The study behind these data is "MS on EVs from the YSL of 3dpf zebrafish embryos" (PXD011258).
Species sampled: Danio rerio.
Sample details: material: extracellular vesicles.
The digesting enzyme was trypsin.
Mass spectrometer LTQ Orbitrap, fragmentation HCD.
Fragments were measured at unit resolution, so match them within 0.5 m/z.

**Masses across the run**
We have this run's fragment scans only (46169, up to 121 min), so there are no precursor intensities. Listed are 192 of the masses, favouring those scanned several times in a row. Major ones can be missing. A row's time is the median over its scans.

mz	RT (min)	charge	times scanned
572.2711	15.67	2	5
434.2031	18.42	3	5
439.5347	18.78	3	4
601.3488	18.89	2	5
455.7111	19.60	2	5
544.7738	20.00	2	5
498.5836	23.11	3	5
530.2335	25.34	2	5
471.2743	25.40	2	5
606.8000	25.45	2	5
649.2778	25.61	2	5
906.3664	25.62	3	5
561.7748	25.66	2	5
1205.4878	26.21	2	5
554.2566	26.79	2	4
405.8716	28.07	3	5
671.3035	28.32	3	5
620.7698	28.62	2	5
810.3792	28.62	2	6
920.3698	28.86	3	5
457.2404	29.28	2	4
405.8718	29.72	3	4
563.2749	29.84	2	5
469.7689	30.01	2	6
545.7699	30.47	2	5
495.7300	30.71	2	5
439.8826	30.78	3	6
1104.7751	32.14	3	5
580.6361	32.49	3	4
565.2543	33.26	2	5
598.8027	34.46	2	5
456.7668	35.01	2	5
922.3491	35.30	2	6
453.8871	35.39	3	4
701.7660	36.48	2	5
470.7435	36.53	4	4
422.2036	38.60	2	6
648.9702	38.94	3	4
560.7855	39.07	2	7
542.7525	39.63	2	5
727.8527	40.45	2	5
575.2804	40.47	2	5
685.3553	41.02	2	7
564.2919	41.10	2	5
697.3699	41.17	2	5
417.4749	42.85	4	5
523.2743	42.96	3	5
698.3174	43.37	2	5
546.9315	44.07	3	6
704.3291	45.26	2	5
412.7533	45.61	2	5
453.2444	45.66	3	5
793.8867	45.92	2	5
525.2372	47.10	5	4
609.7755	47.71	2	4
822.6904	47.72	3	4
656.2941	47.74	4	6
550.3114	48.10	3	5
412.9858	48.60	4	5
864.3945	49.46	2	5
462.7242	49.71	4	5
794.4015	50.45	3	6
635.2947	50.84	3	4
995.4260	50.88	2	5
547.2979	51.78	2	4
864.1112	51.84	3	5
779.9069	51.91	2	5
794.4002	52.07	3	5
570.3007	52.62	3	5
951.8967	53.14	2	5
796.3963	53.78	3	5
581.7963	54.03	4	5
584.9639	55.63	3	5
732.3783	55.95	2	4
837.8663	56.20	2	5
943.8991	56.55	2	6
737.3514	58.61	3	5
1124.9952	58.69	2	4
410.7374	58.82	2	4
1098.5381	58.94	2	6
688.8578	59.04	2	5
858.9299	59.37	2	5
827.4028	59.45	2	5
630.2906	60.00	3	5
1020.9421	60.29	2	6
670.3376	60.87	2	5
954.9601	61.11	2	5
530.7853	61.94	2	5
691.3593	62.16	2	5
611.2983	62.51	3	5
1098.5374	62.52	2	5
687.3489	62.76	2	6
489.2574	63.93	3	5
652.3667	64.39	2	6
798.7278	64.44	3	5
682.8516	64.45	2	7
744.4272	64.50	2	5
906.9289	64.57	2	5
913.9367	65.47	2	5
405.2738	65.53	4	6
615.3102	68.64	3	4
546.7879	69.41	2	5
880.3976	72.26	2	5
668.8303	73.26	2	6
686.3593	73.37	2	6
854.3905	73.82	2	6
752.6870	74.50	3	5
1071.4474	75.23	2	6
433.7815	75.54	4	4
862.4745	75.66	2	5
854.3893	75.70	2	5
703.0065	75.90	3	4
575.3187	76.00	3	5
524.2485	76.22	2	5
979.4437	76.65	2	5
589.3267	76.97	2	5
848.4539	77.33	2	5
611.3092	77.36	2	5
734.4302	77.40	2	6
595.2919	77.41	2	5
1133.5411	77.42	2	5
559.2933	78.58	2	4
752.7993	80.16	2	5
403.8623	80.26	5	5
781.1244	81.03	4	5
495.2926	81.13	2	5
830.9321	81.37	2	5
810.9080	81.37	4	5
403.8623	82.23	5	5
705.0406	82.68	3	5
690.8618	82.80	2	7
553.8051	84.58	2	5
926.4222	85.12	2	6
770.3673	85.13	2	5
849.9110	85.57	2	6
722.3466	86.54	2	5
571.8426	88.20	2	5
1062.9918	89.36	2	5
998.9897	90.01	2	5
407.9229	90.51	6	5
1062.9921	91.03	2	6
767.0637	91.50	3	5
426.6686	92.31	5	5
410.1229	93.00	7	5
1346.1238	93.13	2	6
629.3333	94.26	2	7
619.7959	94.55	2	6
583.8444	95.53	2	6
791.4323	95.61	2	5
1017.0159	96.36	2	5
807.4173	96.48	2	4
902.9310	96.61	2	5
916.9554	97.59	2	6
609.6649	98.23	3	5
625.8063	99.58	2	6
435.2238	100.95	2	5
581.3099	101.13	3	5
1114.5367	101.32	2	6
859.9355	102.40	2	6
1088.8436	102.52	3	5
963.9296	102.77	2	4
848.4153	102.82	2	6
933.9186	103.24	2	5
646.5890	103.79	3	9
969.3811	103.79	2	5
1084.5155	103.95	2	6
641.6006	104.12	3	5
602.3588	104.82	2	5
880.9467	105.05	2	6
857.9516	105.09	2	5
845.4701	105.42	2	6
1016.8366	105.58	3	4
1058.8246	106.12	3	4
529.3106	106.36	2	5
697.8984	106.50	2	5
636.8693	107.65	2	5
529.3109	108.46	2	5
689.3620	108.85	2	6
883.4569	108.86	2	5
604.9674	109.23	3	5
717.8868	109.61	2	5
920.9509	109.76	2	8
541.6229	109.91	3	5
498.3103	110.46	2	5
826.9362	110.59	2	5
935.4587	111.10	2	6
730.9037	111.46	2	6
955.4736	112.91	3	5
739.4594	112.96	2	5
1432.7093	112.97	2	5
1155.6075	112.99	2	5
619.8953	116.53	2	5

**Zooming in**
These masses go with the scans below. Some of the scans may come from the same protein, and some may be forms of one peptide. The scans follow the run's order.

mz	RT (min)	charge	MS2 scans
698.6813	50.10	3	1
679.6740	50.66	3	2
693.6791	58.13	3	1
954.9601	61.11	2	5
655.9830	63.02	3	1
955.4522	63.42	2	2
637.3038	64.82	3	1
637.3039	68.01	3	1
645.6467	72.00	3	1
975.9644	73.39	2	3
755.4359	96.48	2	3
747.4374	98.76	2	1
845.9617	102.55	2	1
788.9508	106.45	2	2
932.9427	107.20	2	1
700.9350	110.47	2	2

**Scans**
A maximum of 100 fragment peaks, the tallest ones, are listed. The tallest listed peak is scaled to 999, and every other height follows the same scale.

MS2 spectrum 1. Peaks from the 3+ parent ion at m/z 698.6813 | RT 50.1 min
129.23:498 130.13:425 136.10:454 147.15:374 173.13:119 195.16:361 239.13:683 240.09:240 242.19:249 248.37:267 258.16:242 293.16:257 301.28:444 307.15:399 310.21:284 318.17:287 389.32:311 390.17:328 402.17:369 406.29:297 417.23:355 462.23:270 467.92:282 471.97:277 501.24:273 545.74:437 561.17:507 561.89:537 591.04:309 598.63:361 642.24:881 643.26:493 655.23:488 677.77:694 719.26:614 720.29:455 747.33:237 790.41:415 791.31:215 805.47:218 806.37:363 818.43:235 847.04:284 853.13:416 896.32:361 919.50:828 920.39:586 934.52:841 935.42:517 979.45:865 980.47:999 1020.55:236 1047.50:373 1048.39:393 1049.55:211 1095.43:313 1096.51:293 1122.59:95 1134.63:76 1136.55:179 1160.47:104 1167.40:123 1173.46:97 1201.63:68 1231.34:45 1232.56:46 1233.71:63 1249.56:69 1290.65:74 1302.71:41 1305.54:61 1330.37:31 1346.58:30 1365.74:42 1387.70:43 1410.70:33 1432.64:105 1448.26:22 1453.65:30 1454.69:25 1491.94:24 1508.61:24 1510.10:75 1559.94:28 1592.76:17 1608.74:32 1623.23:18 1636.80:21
Match: (cam)-KTQNIYELQEAGAQGVC(cam)K (low) / K(cam)TQNIYELQEAGAQGVC(cam)K (very low) / KTQNIYE(cam)LQEAGAQGVC(cam)K (very low)
Protein: Vitellogenin 2 (vtg2, Q1MTC4), if the peptide is right
Interpreted peaks (first sequence): [(147.15, "y1"), (307.15, "y2"), (406.29, "y3"), (719.26, "y7"), (790.41, "y8"), (919.50, "y9"), (1047.50, "y10"), (1160.47, "y11"), (642.24, "b5"), (805.47, "b6"), (934.52, "b7"), (467.92, "b7++"), (1432.64, "b12"), (501.24, "a4"), (136.10, "Imm-Y"), (791.31, "y8 13C"), (920.39, "y9 13C"), (935.42, "b7 13C")]

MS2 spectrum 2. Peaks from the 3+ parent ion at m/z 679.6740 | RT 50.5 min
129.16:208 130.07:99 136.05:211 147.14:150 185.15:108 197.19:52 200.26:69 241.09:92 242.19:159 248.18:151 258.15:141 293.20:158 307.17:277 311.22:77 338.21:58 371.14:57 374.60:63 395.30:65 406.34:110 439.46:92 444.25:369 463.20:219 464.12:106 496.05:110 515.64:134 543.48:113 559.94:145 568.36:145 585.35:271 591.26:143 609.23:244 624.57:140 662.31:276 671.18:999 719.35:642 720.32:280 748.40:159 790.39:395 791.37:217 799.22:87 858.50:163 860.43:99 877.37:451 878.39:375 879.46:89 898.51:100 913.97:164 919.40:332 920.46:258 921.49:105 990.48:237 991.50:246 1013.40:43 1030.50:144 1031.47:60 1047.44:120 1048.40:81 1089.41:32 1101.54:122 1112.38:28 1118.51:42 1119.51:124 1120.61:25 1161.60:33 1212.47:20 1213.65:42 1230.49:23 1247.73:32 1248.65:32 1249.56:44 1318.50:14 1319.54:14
Match: KTQNIYELQEAGAQGVC(cam)K (very high)
Protein: Vitellogenin 2 (vtg2, Q1MTC4)
Interpreted peaks: [(147.14, "y1"), (307.17, "y2"), (406.34, "y3"), (463.20, "y4"), (591.26, "y5"), (662.31, "y6"), (719.35, "y7"), (790.39, "y8"), (919.40, "y9"), (1047.44, "y10"), (585.35, "b5"), (293.20, "b5++"), (748.40, "b6"), (374.60, "b6++"), (877.37, "b7"), (439.46, "b7++"), (990.48, "b8"), (496.05, "b8++"), (1118.51, "b9"), (559.94, "b9++"), (1247.73, "b10"), (624.57, "b10++"), (129.16, "y1-H2O"), (1030.50, "y10-NH3"), (568.36, "b5-NH3"), (860.43, "b7-NH3"), (1101.54, "b9-NH3"), (444.25, "a4"), (136.05, "Imm-Y"), (720.32, "y7 13C"), (791.37, "y8 13C"), (1031.47, "y10-NH3 13C"), (1048.40, "y10 13C"), (1248.65, "b10 13C")]

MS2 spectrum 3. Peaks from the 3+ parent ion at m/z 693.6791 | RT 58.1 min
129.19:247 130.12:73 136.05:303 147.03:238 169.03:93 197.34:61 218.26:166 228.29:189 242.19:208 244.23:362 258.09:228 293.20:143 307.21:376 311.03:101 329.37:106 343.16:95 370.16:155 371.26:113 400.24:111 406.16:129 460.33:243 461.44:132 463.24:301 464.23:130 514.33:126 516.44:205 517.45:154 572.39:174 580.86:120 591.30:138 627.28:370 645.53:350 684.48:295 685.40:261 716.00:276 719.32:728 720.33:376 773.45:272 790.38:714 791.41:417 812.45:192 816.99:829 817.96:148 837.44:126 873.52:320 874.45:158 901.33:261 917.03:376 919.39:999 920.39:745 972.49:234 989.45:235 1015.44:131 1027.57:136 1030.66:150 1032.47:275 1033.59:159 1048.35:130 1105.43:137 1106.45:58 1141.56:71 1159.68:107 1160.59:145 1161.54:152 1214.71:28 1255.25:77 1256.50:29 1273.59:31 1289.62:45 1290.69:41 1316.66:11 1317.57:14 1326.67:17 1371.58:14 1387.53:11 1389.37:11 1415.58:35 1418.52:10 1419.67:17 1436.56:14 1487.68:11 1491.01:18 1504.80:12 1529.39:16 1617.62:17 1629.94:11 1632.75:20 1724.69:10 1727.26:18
Match: K(ac)TQNIYELQEAGAQGVC(cam)K (low) / (ac)-KTQNIYELQEAGAQGVC(cam)K (very low)
Protein: Vitellogenin 2 (vtg2, Q1MTC4), if the peptide is right
Interpreted peaks (first sequence): [(147.03, "y1"), (307.21, "y2"), (406.16, "y3"), (463.24, "y4"), (591.30, "y5"), (719.32, "y7"), (400.24, "b3"), (514.33, "b4"), (258.09, "b4++"), (627.28, "b5"), (1032.47, "b8"), (837.44, "b15++"), (1015.44, "b8-NH3"), (244.23, "a2"), (460.33, "y9++ or b7++"), (580.86, "y11++ or b9++"), (645.53, "b10++ or y12++"), (773.45, "b6-NH3 or y8-NH3"), (790.38, "y8 or b6"), (901.33, "b7-H2O or y9-H2O"), (919.39, "y9 or b7"), (1160.59, "y11 or b9"), (136.05, "Imm-Y"), (720.33, "y7 13C"), (1033.59, "b8 13C")]

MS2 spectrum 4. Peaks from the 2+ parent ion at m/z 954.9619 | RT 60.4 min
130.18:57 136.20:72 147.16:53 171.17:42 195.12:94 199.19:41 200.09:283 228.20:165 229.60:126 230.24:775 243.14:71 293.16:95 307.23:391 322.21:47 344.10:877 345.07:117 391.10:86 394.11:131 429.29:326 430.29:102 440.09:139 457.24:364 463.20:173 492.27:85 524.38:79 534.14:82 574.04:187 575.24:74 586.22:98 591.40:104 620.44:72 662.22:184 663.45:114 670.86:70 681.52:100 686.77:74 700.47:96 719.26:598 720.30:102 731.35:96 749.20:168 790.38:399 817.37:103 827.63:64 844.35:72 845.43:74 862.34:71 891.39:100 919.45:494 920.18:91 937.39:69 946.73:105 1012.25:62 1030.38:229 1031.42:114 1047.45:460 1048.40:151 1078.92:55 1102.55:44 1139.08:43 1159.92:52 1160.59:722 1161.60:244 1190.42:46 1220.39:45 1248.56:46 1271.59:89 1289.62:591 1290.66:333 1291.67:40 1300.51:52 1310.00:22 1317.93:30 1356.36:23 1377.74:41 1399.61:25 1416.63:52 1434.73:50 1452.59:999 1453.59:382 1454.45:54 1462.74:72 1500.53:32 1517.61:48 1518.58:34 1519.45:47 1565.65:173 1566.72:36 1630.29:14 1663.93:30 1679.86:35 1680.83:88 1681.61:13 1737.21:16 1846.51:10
Against scan 2, the neutral mass is about 128.09 Da lighter. The peaks in common include that scan's y2, y4, y5, y6, y7, y8, y9 and y10. Shifted by that mass: scan 2's b5 to 457.24 (b4 here), b6 to 620.44 (b5 here), b7 to 749.20 (b6 here), b8 to 862.34 (b7 here).
Match: TQNIYELQEAGAQGVC(cam)K (very high)
Protein: Vitellogenin 2 (vtg2, Q1MTC4)
Interpreted peaks: [(147.16, "y1"), (307.23, "y2"), (463.20, "y4"), (591.40, "y5"), (662.22, "y6"), (719.26, "y7"), (790.38, "y8"), (919.45, "y9"), (1047.45, "y10"), (524.38, "y10++"), (1160.59, "y11"), (1289.62, "y12"), (1452.59, "y13"), (1565.65, "y14"), (1679.86, "y15"), (230.24, "b2"), (344.10, "b3"), (457.24, "b4"), (620.44, "b5"), (749.20, "b6"), (862.34, "b7"), (1190.42, "b10"), (130.18, "y1-NH3"), (1030.38, "y10-NH3"), (1271.59, "y12-H2O"), (1434.73, "y13-H2O"), (440.09, "b4-NH3"), (731.35, "b6-H2O"), (844.35, "b7-H2O"), (845.43, "b7-NH3"), (1102.55, "b9-NH3"), (1300.51, "b12-H2O"), (429.29, "a4"), (946.73, "precursor-NH3++"), (136.20, "Imm-Y"), (720.30, "y7 13C"), (1031.42, "y10-NH3 13C"), (1048.40, "y10 13C"), (1161.60, "y11 13C"), (1290.66, "y12 13C"), (1453.59, "y13 13C"), (1566.72, "y14 13C")]

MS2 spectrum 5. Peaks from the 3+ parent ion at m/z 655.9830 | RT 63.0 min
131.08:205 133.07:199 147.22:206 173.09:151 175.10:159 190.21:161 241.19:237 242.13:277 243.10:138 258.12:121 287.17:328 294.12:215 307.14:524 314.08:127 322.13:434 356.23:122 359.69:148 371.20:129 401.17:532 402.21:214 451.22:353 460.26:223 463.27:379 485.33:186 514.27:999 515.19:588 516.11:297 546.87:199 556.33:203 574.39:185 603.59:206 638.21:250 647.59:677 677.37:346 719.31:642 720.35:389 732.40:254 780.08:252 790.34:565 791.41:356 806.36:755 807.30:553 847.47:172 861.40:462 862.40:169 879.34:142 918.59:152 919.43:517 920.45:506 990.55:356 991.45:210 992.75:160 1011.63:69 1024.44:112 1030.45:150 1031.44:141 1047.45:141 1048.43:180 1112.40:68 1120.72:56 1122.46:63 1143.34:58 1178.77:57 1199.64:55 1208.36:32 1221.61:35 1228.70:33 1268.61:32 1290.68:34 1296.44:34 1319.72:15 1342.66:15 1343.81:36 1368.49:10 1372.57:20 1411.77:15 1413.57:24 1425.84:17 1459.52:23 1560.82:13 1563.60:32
Relative to scan 4, this peptide measures about 57.02 Da heavier. Shared peaks include scan 4's y1, y2, y4, y7 and y8. Shifted by that mass: that scan's b2 to 287.17, b3 to 401.17, b4 to 514.27, b5 to 677.37, b6 to 806.36.
Match: (cam)-TQNIYELQEAGAQGVC(cam)K (moderate)
Protein: Vitellogenin 2 (vtg2, Q1MTC4), if the peptide is right
Interpreted peaks: [(147.22, "y1"), (307.14, "y2"), (463.27, "y4"), (719.31, "y7"), (790.34, "y8"), (460.26, "y9++"), (287.17, "b2"), (401.17, "b3"), (514.27, "b4"), (677.37, "b5"), (806.36, "b6"), (1560.82, "b14"), (131.08, "a1"), (919.43, "y9 or b7"), (1030.45, "y10-NH3 or b8-NH3"), (1047.45, "y10 or b8"), (720.35, "y7 13C"), (791.41, "y8 13C")]

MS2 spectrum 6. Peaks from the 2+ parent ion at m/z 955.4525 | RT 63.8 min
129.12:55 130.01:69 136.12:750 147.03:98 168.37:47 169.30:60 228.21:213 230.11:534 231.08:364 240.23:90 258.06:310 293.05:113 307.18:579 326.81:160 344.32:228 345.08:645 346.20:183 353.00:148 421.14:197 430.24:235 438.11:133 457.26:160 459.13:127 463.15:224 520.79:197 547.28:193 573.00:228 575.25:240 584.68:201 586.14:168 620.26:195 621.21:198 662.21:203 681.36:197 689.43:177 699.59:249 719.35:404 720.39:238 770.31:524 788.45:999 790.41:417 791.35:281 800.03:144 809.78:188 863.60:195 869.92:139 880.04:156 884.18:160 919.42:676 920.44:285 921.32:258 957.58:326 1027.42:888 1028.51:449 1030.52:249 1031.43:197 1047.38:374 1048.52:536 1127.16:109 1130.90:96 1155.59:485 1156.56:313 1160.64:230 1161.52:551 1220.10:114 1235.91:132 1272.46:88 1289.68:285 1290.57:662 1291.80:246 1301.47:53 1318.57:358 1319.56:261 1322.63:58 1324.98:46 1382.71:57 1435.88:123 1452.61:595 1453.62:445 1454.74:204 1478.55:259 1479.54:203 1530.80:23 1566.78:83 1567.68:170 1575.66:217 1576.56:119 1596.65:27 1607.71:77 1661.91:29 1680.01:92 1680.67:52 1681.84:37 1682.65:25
Compared with scan 4, the neutral mass is about 0.98 Da heavier. Shared peaks include that scan's b5, y1, y2, y4, y6, y7, y8 and y9.
Match: TQNIYELQ(deam)EAGAQGVC(cam)K (high)
Protein: Vitellogenin 2 (vtg2, Q1MTC4)
Interpreted peaks: [(147.03, "y1"), (307.18, "y2"), (463.15, "y4"), (662.21, "y6"), (719.35, "y7"), (790.41, "y8"), (919.42, "y9"), (1048.52, "y10"), (1161.52, "y11"), (1290.57, "y12"), (1453.62, "y13"), (1566.78, "y14"), (1680.67, "y15"), (230.11, "b2"), (457.26, "b4"), (620.26, "b5"), (129.12, "y1-H2O"), (130.01, "y1-NH3"), (1301.47, "b12-H2O"), (136.12, "Imm-Y"), (720.39, "y7 13C"), (920.44, "y9 13C"), (1454.74, "y13 13C"), (1681.84, "y15 13C")]

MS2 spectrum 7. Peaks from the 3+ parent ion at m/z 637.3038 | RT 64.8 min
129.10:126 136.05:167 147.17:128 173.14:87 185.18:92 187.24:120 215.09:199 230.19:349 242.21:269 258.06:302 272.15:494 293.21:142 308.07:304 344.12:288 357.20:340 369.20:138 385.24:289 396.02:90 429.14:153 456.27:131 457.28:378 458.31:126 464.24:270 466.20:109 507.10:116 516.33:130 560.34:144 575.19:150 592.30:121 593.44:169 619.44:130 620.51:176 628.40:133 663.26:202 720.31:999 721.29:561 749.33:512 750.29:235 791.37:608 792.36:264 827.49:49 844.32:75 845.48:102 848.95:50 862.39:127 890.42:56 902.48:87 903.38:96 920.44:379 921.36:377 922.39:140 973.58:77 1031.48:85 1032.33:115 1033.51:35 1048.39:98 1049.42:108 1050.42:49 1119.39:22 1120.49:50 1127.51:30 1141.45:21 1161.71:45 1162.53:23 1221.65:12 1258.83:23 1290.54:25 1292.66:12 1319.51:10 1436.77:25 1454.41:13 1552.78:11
Match: no confident match

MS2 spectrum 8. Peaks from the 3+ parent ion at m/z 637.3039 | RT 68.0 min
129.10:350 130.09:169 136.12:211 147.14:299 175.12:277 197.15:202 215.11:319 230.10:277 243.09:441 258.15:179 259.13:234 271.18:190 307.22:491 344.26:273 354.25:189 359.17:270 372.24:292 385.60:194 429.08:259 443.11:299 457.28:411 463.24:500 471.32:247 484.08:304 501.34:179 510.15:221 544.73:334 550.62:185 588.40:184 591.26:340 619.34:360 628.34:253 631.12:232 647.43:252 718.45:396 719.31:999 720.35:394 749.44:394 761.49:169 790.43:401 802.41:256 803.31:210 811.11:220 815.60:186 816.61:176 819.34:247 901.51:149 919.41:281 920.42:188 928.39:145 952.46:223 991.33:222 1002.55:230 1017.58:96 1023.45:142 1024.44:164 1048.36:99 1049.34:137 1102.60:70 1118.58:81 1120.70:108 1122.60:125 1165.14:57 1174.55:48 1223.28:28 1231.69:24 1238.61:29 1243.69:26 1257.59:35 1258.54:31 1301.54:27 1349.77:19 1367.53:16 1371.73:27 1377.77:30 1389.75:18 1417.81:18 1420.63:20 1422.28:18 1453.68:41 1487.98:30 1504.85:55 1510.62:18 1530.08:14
Same neutral mass as scan 6, at another charge, but 4 min later. The peaks in common include that scan's y1, y2, y4, y7, y8, y9, y10 and y13.
Match: TQNIYELQ(deam)EAGAQGVC(cam)K (very high)
Protein: Vitellogenin 2 (vtg2, Q1MTC4)
Interpreted peaks: [(147.14, "y1"), (307.22, "y2"), (463.24, "y4"), (591.26, "y5"), (719.31, "y7"), (790.43, "y8"), (919.41, "y9"), (1048.36, "y10"), (1453.68, "y13"), (230.10, "b2"), (344.26, "b3"), (457.28, "b4"), (749.44, "b6"), (1504.85, "b14"), (802.41, "b15++"), (129.10, "y1-H2O"), (718.45, "y13-H2O++"), (1102.60, "b9-H2O"), (1174.55, "b10-NH3"), (1231.69, "b11-NH3"), (1301.54, "b12-H2O"), (136.12, "Imm-Y"), (720.35, "y7 13C"), (920.42, "y9 13C")]

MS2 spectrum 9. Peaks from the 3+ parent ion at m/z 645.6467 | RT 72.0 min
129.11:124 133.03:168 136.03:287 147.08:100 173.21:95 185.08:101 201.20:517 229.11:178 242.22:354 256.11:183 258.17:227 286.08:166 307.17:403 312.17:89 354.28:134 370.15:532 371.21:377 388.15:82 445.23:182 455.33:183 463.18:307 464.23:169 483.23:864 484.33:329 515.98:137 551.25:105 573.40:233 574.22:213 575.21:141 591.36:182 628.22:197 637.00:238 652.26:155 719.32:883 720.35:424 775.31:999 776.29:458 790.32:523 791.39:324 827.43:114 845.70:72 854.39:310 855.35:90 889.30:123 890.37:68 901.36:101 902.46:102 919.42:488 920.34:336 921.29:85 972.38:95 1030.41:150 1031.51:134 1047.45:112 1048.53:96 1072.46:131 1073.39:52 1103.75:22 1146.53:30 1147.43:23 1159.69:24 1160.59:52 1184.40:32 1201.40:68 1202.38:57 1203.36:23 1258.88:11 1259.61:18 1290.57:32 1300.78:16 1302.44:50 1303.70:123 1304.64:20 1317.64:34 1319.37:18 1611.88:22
Relative to scan 4, the neutral mass is about 26.01 Da heavier. Shared peaks include that scan's y2, y4, y5, y7, y8, y9, y10 and y11. Moved by the same mass: scan 4's b2 to 256.11, b3 to 370.15, b4 to 483.23, b6 to 775.31.
Match: (+26)-TQNIYELQEAGAQGVC(cam)K (high)
Protein: Vitellogenin 2 (vtg2, Q1MTC4)
Interpreted peaks: [(147.08, "y1"), (307.17, "y2"), (463.18, "y4"), (591.36, "y5"), (719.32, "y7"), (790.32, "y8"), (919.42, "y9"), (1047.45, "y10"), (1160.59, "y11"), (256.11, "b2"), (370.15, "b3"), (483.23, "b4"), (242.22, "b4++"), (775.31, "b6"), (573.40, "b9++"), (129.11, "y1-H2O"), (445.23, "y4-H2O"), (901.36, "y9-H2O"), (1030.41, "y10-NH3"), (1611.88, "b15-NH3"), (455.33, "a4"), (388.15, "y3-H2O or b6++"), (628.22, "b5-H2O or b11-H2O++"), (136.03, "Imm-Y"), (484.33, "b4 13C"), (720.35, "y7 13C"), (776.29, "b6 13C"), (791.39, "y8 13C"), (920.34, "y9 13C")]

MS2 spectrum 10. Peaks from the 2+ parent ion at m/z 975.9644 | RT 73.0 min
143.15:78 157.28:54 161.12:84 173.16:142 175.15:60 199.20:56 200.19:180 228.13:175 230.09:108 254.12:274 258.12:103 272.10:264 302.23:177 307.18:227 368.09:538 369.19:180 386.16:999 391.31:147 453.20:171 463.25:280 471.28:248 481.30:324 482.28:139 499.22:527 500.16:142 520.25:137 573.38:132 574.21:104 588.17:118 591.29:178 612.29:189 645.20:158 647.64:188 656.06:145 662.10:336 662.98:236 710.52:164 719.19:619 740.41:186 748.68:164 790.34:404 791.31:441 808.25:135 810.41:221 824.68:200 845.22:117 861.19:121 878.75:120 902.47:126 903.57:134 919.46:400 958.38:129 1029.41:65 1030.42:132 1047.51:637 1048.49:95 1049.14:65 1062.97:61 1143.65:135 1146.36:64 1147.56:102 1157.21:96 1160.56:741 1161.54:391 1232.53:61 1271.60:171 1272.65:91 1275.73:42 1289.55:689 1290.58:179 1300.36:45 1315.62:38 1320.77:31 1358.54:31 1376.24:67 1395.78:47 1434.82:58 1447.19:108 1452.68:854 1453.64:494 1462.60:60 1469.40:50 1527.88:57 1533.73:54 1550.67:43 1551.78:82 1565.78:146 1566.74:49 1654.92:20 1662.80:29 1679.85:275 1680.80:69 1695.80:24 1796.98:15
Against scan 4, this peptide measures about 42.00 Da heavier. Recurring here: scan 4's y8, y9, y10, y11, y12, y13, y14 and y15. Moved by the same mass: that scan's b2 to 272.10, b3 to 386.16, b4 to 499.22, b6 to 791.31, b10 to 1232.53.
Match: (ac)-TQNIYELQEAGAQGVC(cam)K (moderate)
Protein: Vitellogenin 2 (vtg2, Q1MTC4), if the peptide is right
Interpreted peaks: [(307.18, "y2"), (463.25, "y4"), (591.29, "y5"), (719.19, "y7"), (790.34, "y8"), (919.46, "y9"), (1047.51, "y10"), (1160.56, "y11"), (1289.55, "y12"), (1452.68, "y13"), (1565.78, "y14"), (1679.85, "y15"), (272.10, "b2"), (386.16, "b3"), (499.22, "b4"), (791.31, "b6"), (1232.53, "b10"), (902.47, "y9-NH3"), (1029.41, "y10-H2O"), (1030.42, "y10-NH3"), (1662.80, "y15-NH3"), (254.12, "b2-H2O"), (368.09, "b3-H2O"), (481.30, "b4-H2O"), (471.28, "a4"), (1271.60, "b11-H2O or y12-H2O"), (500.16, "b4 13C"), (1048.49, "y10 13C"), (1290.58, "y12 13C"), (1453.64, "y13 13C"), (1566.74, "y14 13C"), (1680.80, "y15 13C")]

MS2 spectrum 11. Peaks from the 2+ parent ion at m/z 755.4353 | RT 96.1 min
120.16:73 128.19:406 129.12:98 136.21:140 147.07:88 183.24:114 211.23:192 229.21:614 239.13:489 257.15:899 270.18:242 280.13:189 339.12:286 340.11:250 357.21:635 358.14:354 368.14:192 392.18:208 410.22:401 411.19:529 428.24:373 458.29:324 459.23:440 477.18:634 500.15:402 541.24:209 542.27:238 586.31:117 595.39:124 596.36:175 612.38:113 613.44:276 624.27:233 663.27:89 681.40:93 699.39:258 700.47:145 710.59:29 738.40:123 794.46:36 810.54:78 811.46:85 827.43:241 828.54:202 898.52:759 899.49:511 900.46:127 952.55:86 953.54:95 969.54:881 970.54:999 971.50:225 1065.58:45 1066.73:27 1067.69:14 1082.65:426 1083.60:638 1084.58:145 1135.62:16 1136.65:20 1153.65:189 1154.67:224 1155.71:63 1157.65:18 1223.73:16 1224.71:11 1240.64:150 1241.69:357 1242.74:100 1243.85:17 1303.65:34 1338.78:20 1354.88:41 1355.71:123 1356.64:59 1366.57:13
Match: (ac)-LNSALAAQLQTPIK (high)
Protein: Vitellogenin 2 (vtg2, Q1MTC4)
Interpreted peaks: [(147.07, "y1"), (458.29, "y4"), (586.31, "y5"), (699.39, "y6"), (827.43, "y7"), (898.52, "y8"), (969.54, "y9"), (1082.65, "y10"), (1240.64, "y12"), (1354.88, "y13"), (270.18, "b2"), (428.24, "b4"), (541.24, "b5"), (612.38, "b6"), (811.46, "b8"), (681.40, "y6-H2O"), (810.54, "y7-NH3"), (952.55, "y9-NH3"), (1065.58, "y10-NH3"), (1223.73, "y12-NH3"), (339.12, "b3-H2O"), (410.22, "b4-H2O"), (411.19, "b4-NH3"), (595.39, "b6-NH3"), (794.46, "b8-NH3"), (128.19, "a1"), (357.21, "y3 or b3"), (1153.65, "y11 or b11"), (700.47, "y6 13C"), (899.49, "y8 13C"), (1066.73, "y10-NH3 13C"), (1224.71, "y12-NH3 13C")]

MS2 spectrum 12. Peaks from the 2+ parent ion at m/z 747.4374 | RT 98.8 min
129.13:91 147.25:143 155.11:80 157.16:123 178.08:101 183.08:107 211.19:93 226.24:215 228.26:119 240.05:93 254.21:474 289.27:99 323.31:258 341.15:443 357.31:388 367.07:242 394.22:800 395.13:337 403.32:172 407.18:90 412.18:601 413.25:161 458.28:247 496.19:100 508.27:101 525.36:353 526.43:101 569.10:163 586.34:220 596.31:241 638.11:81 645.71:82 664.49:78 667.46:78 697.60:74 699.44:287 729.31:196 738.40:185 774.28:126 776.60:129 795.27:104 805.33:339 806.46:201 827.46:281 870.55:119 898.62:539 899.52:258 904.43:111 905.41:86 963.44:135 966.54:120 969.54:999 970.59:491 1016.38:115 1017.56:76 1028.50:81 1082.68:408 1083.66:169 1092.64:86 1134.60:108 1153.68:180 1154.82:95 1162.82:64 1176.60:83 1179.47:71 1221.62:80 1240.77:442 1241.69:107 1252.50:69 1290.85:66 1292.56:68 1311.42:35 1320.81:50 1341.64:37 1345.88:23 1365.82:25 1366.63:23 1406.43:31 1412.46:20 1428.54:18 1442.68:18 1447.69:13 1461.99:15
Compared with scan 11, this peptide measures about 16.00 Da lighter. The peaks in common include that scan's y4, y5, y6, y7, y8, y9, y10 and y12. Shifted by that mass: that scan's b2 to 254.21, b4 to 412.18, b5 to 525.36, b6 to 596.31.
Match: (+26)-LNSALAAQLQTPIK (high)
Protein: Vitellogenin 2 (vtg2, Q1MTC4)
Interpreted peaks: [(147.25, "y1"), (357.31, "y3"), (458.28, "y4"), (586.34, "y5"), (699.44, "y6"), (827.46, "y7"), (898.62, "y8"), (969.54, "y9"), (1082.68, "y10"), (1153.68, "y11"), (1240.77, "y12"), (254.21, "b2"), (341.15, "b3"), (412.18, "b4"), (525.36, "b5"), (596.31, "b6"), (667.46, "b7"), (129.13, "y1-H2O"), (323.31, "b3-H2O"), (394.22, "b4-H2O"), (508.27, "b5-NH3"), (226.24, "a2"), (738.40, "precursor-H2O++"), (413.25, "b4 13C"), (526.43, "b5 13C"), (899.52, "y8 13C"), (970.59, "y9 13C"), (1083.66, "y10 13C"), (1154.82, "y11 13C"), (1241.69, "y12 13C")]

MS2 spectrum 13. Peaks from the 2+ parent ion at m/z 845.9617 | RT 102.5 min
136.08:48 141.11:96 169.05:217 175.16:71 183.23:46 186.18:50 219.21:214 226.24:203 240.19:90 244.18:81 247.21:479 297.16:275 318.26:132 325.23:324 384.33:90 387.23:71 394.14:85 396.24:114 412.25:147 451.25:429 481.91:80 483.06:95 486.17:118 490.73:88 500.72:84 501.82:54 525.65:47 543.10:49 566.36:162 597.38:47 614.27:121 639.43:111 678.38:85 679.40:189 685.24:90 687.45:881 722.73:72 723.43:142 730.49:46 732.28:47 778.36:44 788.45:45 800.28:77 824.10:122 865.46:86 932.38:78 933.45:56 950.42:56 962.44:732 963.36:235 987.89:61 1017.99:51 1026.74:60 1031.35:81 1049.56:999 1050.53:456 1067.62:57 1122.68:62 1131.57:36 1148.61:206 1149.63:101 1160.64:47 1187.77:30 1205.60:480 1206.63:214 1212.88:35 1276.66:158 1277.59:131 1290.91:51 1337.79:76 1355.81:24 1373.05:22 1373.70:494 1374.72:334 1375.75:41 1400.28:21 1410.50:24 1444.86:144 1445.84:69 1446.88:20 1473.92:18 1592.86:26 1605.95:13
Match: VFAPAGVSPSVLN(deam)LYR (very high)
Protein: Vitellogenin 2 (vtg2, Q1MTC4)
Interpreted peaks: [(175.16, "y1"), (451.25, "y3"), (566.36, "y4"), (679.40, "y5"), (778.36, "y6"), (865.46, "y7"), (962.44, "y8"), (481.91, "y8++"), (1049.56, "y9"), (1148.61, "y10"), (1205.60, "y11"), (1276.66, "y12"), (1373.70, "y13"), (687.45, "y13++"), (1444.86, "y14"), (247.21, "b2"), (318.26, "b3"), (486.17, "b5"), (1131.57, "y10-NH3"), (1187.77, "y11-H2O"), (1355.81, "y13-H2O"), (678.38, "y13-H2O++"), (219.21, "a2"), (387.23, "a4"), (614.27, "a7"), (136.08, "Imm-Y"), (963.36, "y8 13C"), (1050.53, "y9 13C"), (1149.63, "y10 13C"), (1206.63, "y11 13C"), (1277.59, "y12 13C"), (1374.72, "y13 13C"), (1445.84, "y14 13C")]

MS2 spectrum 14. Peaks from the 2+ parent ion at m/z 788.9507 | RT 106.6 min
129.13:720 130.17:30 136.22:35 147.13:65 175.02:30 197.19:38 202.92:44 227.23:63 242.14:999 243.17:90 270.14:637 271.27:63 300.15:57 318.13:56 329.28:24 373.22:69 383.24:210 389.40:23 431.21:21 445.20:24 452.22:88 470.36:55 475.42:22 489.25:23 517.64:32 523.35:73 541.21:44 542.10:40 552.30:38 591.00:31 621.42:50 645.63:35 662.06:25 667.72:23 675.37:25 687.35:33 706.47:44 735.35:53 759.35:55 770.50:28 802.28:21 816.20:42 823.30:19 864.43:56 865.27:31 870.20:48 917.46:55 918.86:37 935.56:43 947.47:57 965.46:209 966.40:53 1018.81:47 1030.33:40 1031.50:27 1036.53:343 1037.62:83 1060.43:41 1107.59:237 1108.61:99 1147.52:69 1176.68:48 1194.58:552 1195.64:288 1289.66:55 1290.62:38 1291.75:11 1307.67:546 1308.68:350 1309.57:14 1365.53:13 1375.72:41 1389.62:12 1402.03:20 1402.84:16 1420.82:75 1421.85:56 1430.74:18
Match: (cam)-VLLSAATENTFLLK (moderate)
Protein: Vitellogenin 2 (vtg2, Q1MTC4), if the peptide is right
Interpreted peaks: [(147.13, "y1"), (373.22, "y3"), (621.42, "y5"), (735.35, "y6"), (864.43, "y7"), (965.46, "y8"), (1036.53, "y9"), (1107.59, "y10"), (1194.58, "y11"), (1307.67, "y12"), (1420.82, "y13"), (270.14, "b2"), (383.24, "b3"), (470.36, "b4"), (541.21, "b5"), (1430.74, "b13"), (947.47, "y8-H2O"), (452.22, "b4-H2O"), (523.35, "b5-H2O"), (129.13, "a1"), (242.14, "a2"), (865.27, "y7 13C"), (966.40, "y8 13C"), (1037.62, "y9 13C"), (1108.61, "y10 13C"), (1195.64, "y11 13C"), (1308.68, "y12 13C"), (1421.85, "y13 13C")]

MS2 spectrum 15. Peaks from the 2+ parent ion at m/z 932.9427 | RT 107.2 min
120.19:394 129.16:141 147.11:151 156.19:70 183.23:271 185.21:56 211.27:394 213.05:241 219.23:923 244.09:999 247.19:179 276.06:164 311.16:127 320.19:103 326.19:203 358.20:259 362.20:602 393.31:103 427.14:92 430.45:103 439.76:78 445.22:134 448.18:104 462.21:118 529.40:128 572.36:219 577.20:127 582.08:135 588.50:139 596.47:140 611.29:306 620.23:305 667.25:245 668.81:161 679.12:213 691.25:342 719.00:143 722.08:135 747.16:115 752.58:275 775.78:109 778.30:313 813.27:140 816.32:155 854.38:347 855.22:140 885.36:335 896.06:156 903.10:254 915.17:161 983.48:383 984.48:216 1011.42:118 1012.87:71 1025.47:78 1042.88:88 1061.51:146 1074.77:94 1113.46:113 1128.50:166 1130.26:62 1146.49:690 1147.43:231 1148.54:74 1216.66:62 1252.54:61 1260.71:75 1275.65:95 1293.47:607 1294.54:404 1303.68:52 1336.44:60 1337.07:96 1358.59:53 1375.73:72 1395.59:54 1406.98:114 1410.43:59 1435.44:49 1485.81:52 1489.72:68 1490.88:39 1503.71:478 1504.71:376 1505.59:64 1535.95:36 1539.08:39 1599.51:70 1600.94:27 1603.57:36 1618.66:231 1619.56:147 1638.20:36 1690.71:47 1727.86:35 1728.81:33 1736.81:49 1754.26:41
Match: FVDPLFYEYAGTW(diox)PK (high)
Protein: Vitellogenin 2 (vtg2, Q1MTC4)
Interpreted peaks: [(147.11, "y1"), (244.09, "y2"), (462.21, "y3"), (620.23, "y5"), (691.25, "y6"), (854.38, "y7"), (983.48, "y8"), (1146.49, "y9"), (1293.47, "y10"), (1503.71, "y12"), (752.58, "y12++"), (1618.66, "y13"), (247.19, "b2"), (362.20, "b3"), (572.36, "b5"), (1011.42, "b8"), (445.22, "y3-NH3"), (1128.50, "y9-H2O"), (1485.81, "y12-H2O"), (1603.57, "b13-H2O"), (219.23, "a2"), (1690.71, "a14"), (855.22, "y7 13C"), (984.48, "y8 13C"), (1147.43, "y9 13C"), (1294.54, "y10 13C"), (1504.71, "y12 13C"), (1619.56, "y13 13C")]

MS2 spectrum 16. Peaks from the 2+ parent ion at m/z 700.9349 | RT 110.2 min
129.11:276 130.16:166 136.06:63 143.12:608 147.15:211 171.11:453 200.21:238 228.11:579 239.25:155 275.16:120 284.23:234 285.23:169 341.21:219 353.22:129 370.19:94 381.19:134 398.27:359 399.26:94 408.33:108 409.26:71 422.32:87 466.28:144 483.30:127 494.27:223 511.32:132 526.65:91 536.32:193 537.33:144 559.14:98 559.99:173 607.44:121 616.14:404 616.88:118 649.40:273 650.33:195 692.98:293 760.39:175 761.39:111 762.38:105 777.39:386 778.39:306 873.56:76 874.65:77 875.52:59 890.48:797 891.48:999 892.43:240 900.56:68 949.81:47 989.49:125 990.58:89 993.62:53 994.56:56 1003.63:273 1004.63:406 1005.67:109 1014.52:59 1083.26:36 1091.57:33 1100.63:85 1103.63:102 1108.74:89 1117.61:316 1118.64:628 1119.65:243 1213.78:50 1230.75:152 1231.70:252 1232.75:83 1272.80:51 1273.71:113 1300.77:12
Match: GILNILQLNFKK (very high)
Protein: Vitellogenin 2 (vtg2, Q1MTC4)
Interpreted peaks: [(147.15, "y1"), (275.16, "y2"), (422.32, "y3"), (536.32, "y4"), (649.40, "y5"), (777.39, "y6"), (890.48, "y7"), (1003.63, "y8"), (1117.61, "y9"), (1230.75, "y10"), (616.14, "y10++"), (171.11, "b2"), (284.23, "b3"), (398.27, "b4"), (511.32, "b5"), (129.11, "y1-H2O"), (760.39, "y6-NH3"), (873.56, "y7-NH3"), (1100.63, "y9-NH3"), (1213.78, "y10-NH3"), (381.19, "b4-NH3"), (494.27, "b5-NH3"), (1108.74, "b10-H2O"), (143.12, "a2"), (370.19, "a4"), (483.30, "a5"), (399.26, "b4 13C"), (761.39, "y6-NH3 13C")]

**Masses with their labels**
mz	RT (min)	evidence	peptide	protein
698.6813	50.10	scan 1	(cam)-KTQNIYELQEAGAQGVC(cam)K (only a guess)	vtg2, if the peptide is right
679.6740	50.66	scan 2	KTQNIYELQEAGAQGVC(cam)K	vtg2
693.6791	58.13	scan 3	K(ac)TQNIYELQEAGAQGVC(cam)K (only a guess)	vtg2, if the peptide is right
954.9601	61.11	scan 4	TQNIYELQEAGAQGVC(cam)K	vtg2
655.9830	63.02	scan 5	(cam)-TQNIYELQEAGAQGVC(cam)K (uncertain)	vtg2, if the peptide is right
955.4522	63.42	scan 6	TQNIYELQ(deam)EAGAQGVC(cam)K	vtg2
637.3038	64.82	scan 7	no label	-
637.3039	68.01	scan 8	TQNIYELQ(deam)EAGAQGVC(cam)K	vtg2
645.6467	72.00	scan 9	(+26)-TQNIYELQEAGAQGVC(cam)K	vtg2
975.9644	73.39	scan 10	(ac)-TQNIYELQEAGAQGVC(cam)K (uncertain)	vtg2, if the peptide is right
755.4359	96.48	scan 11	(ac)-LNSALAAQLQTPIK	vtg2
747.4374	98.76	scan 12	(+26)-LNSALAAQLQTPIK	vtg2
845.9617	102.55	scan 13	VFAPAGVSPSVLN(deam)LYR	vtg2
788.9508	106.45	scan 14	(cam)-VLLSAATENTFLLK (uncertain)	vtg2, if the peptide is right
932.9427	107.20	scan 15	FVDPLFYEYAGTW(diox)PK	vtg2
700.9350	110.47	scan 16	GILNILQLNFKK	vtg2

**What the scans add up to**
- Scans 2, 4, 6, 8, 9, 11, 12, 13, 15 and 16: 6 peptides of Vitellogenin 2 (vtg2, Q1MTC4). These scans cover residues 72-86, 95-108 and 119-163 of its 1631 residues. Scans 1, 3, 5, 10 and 14 may belong here too.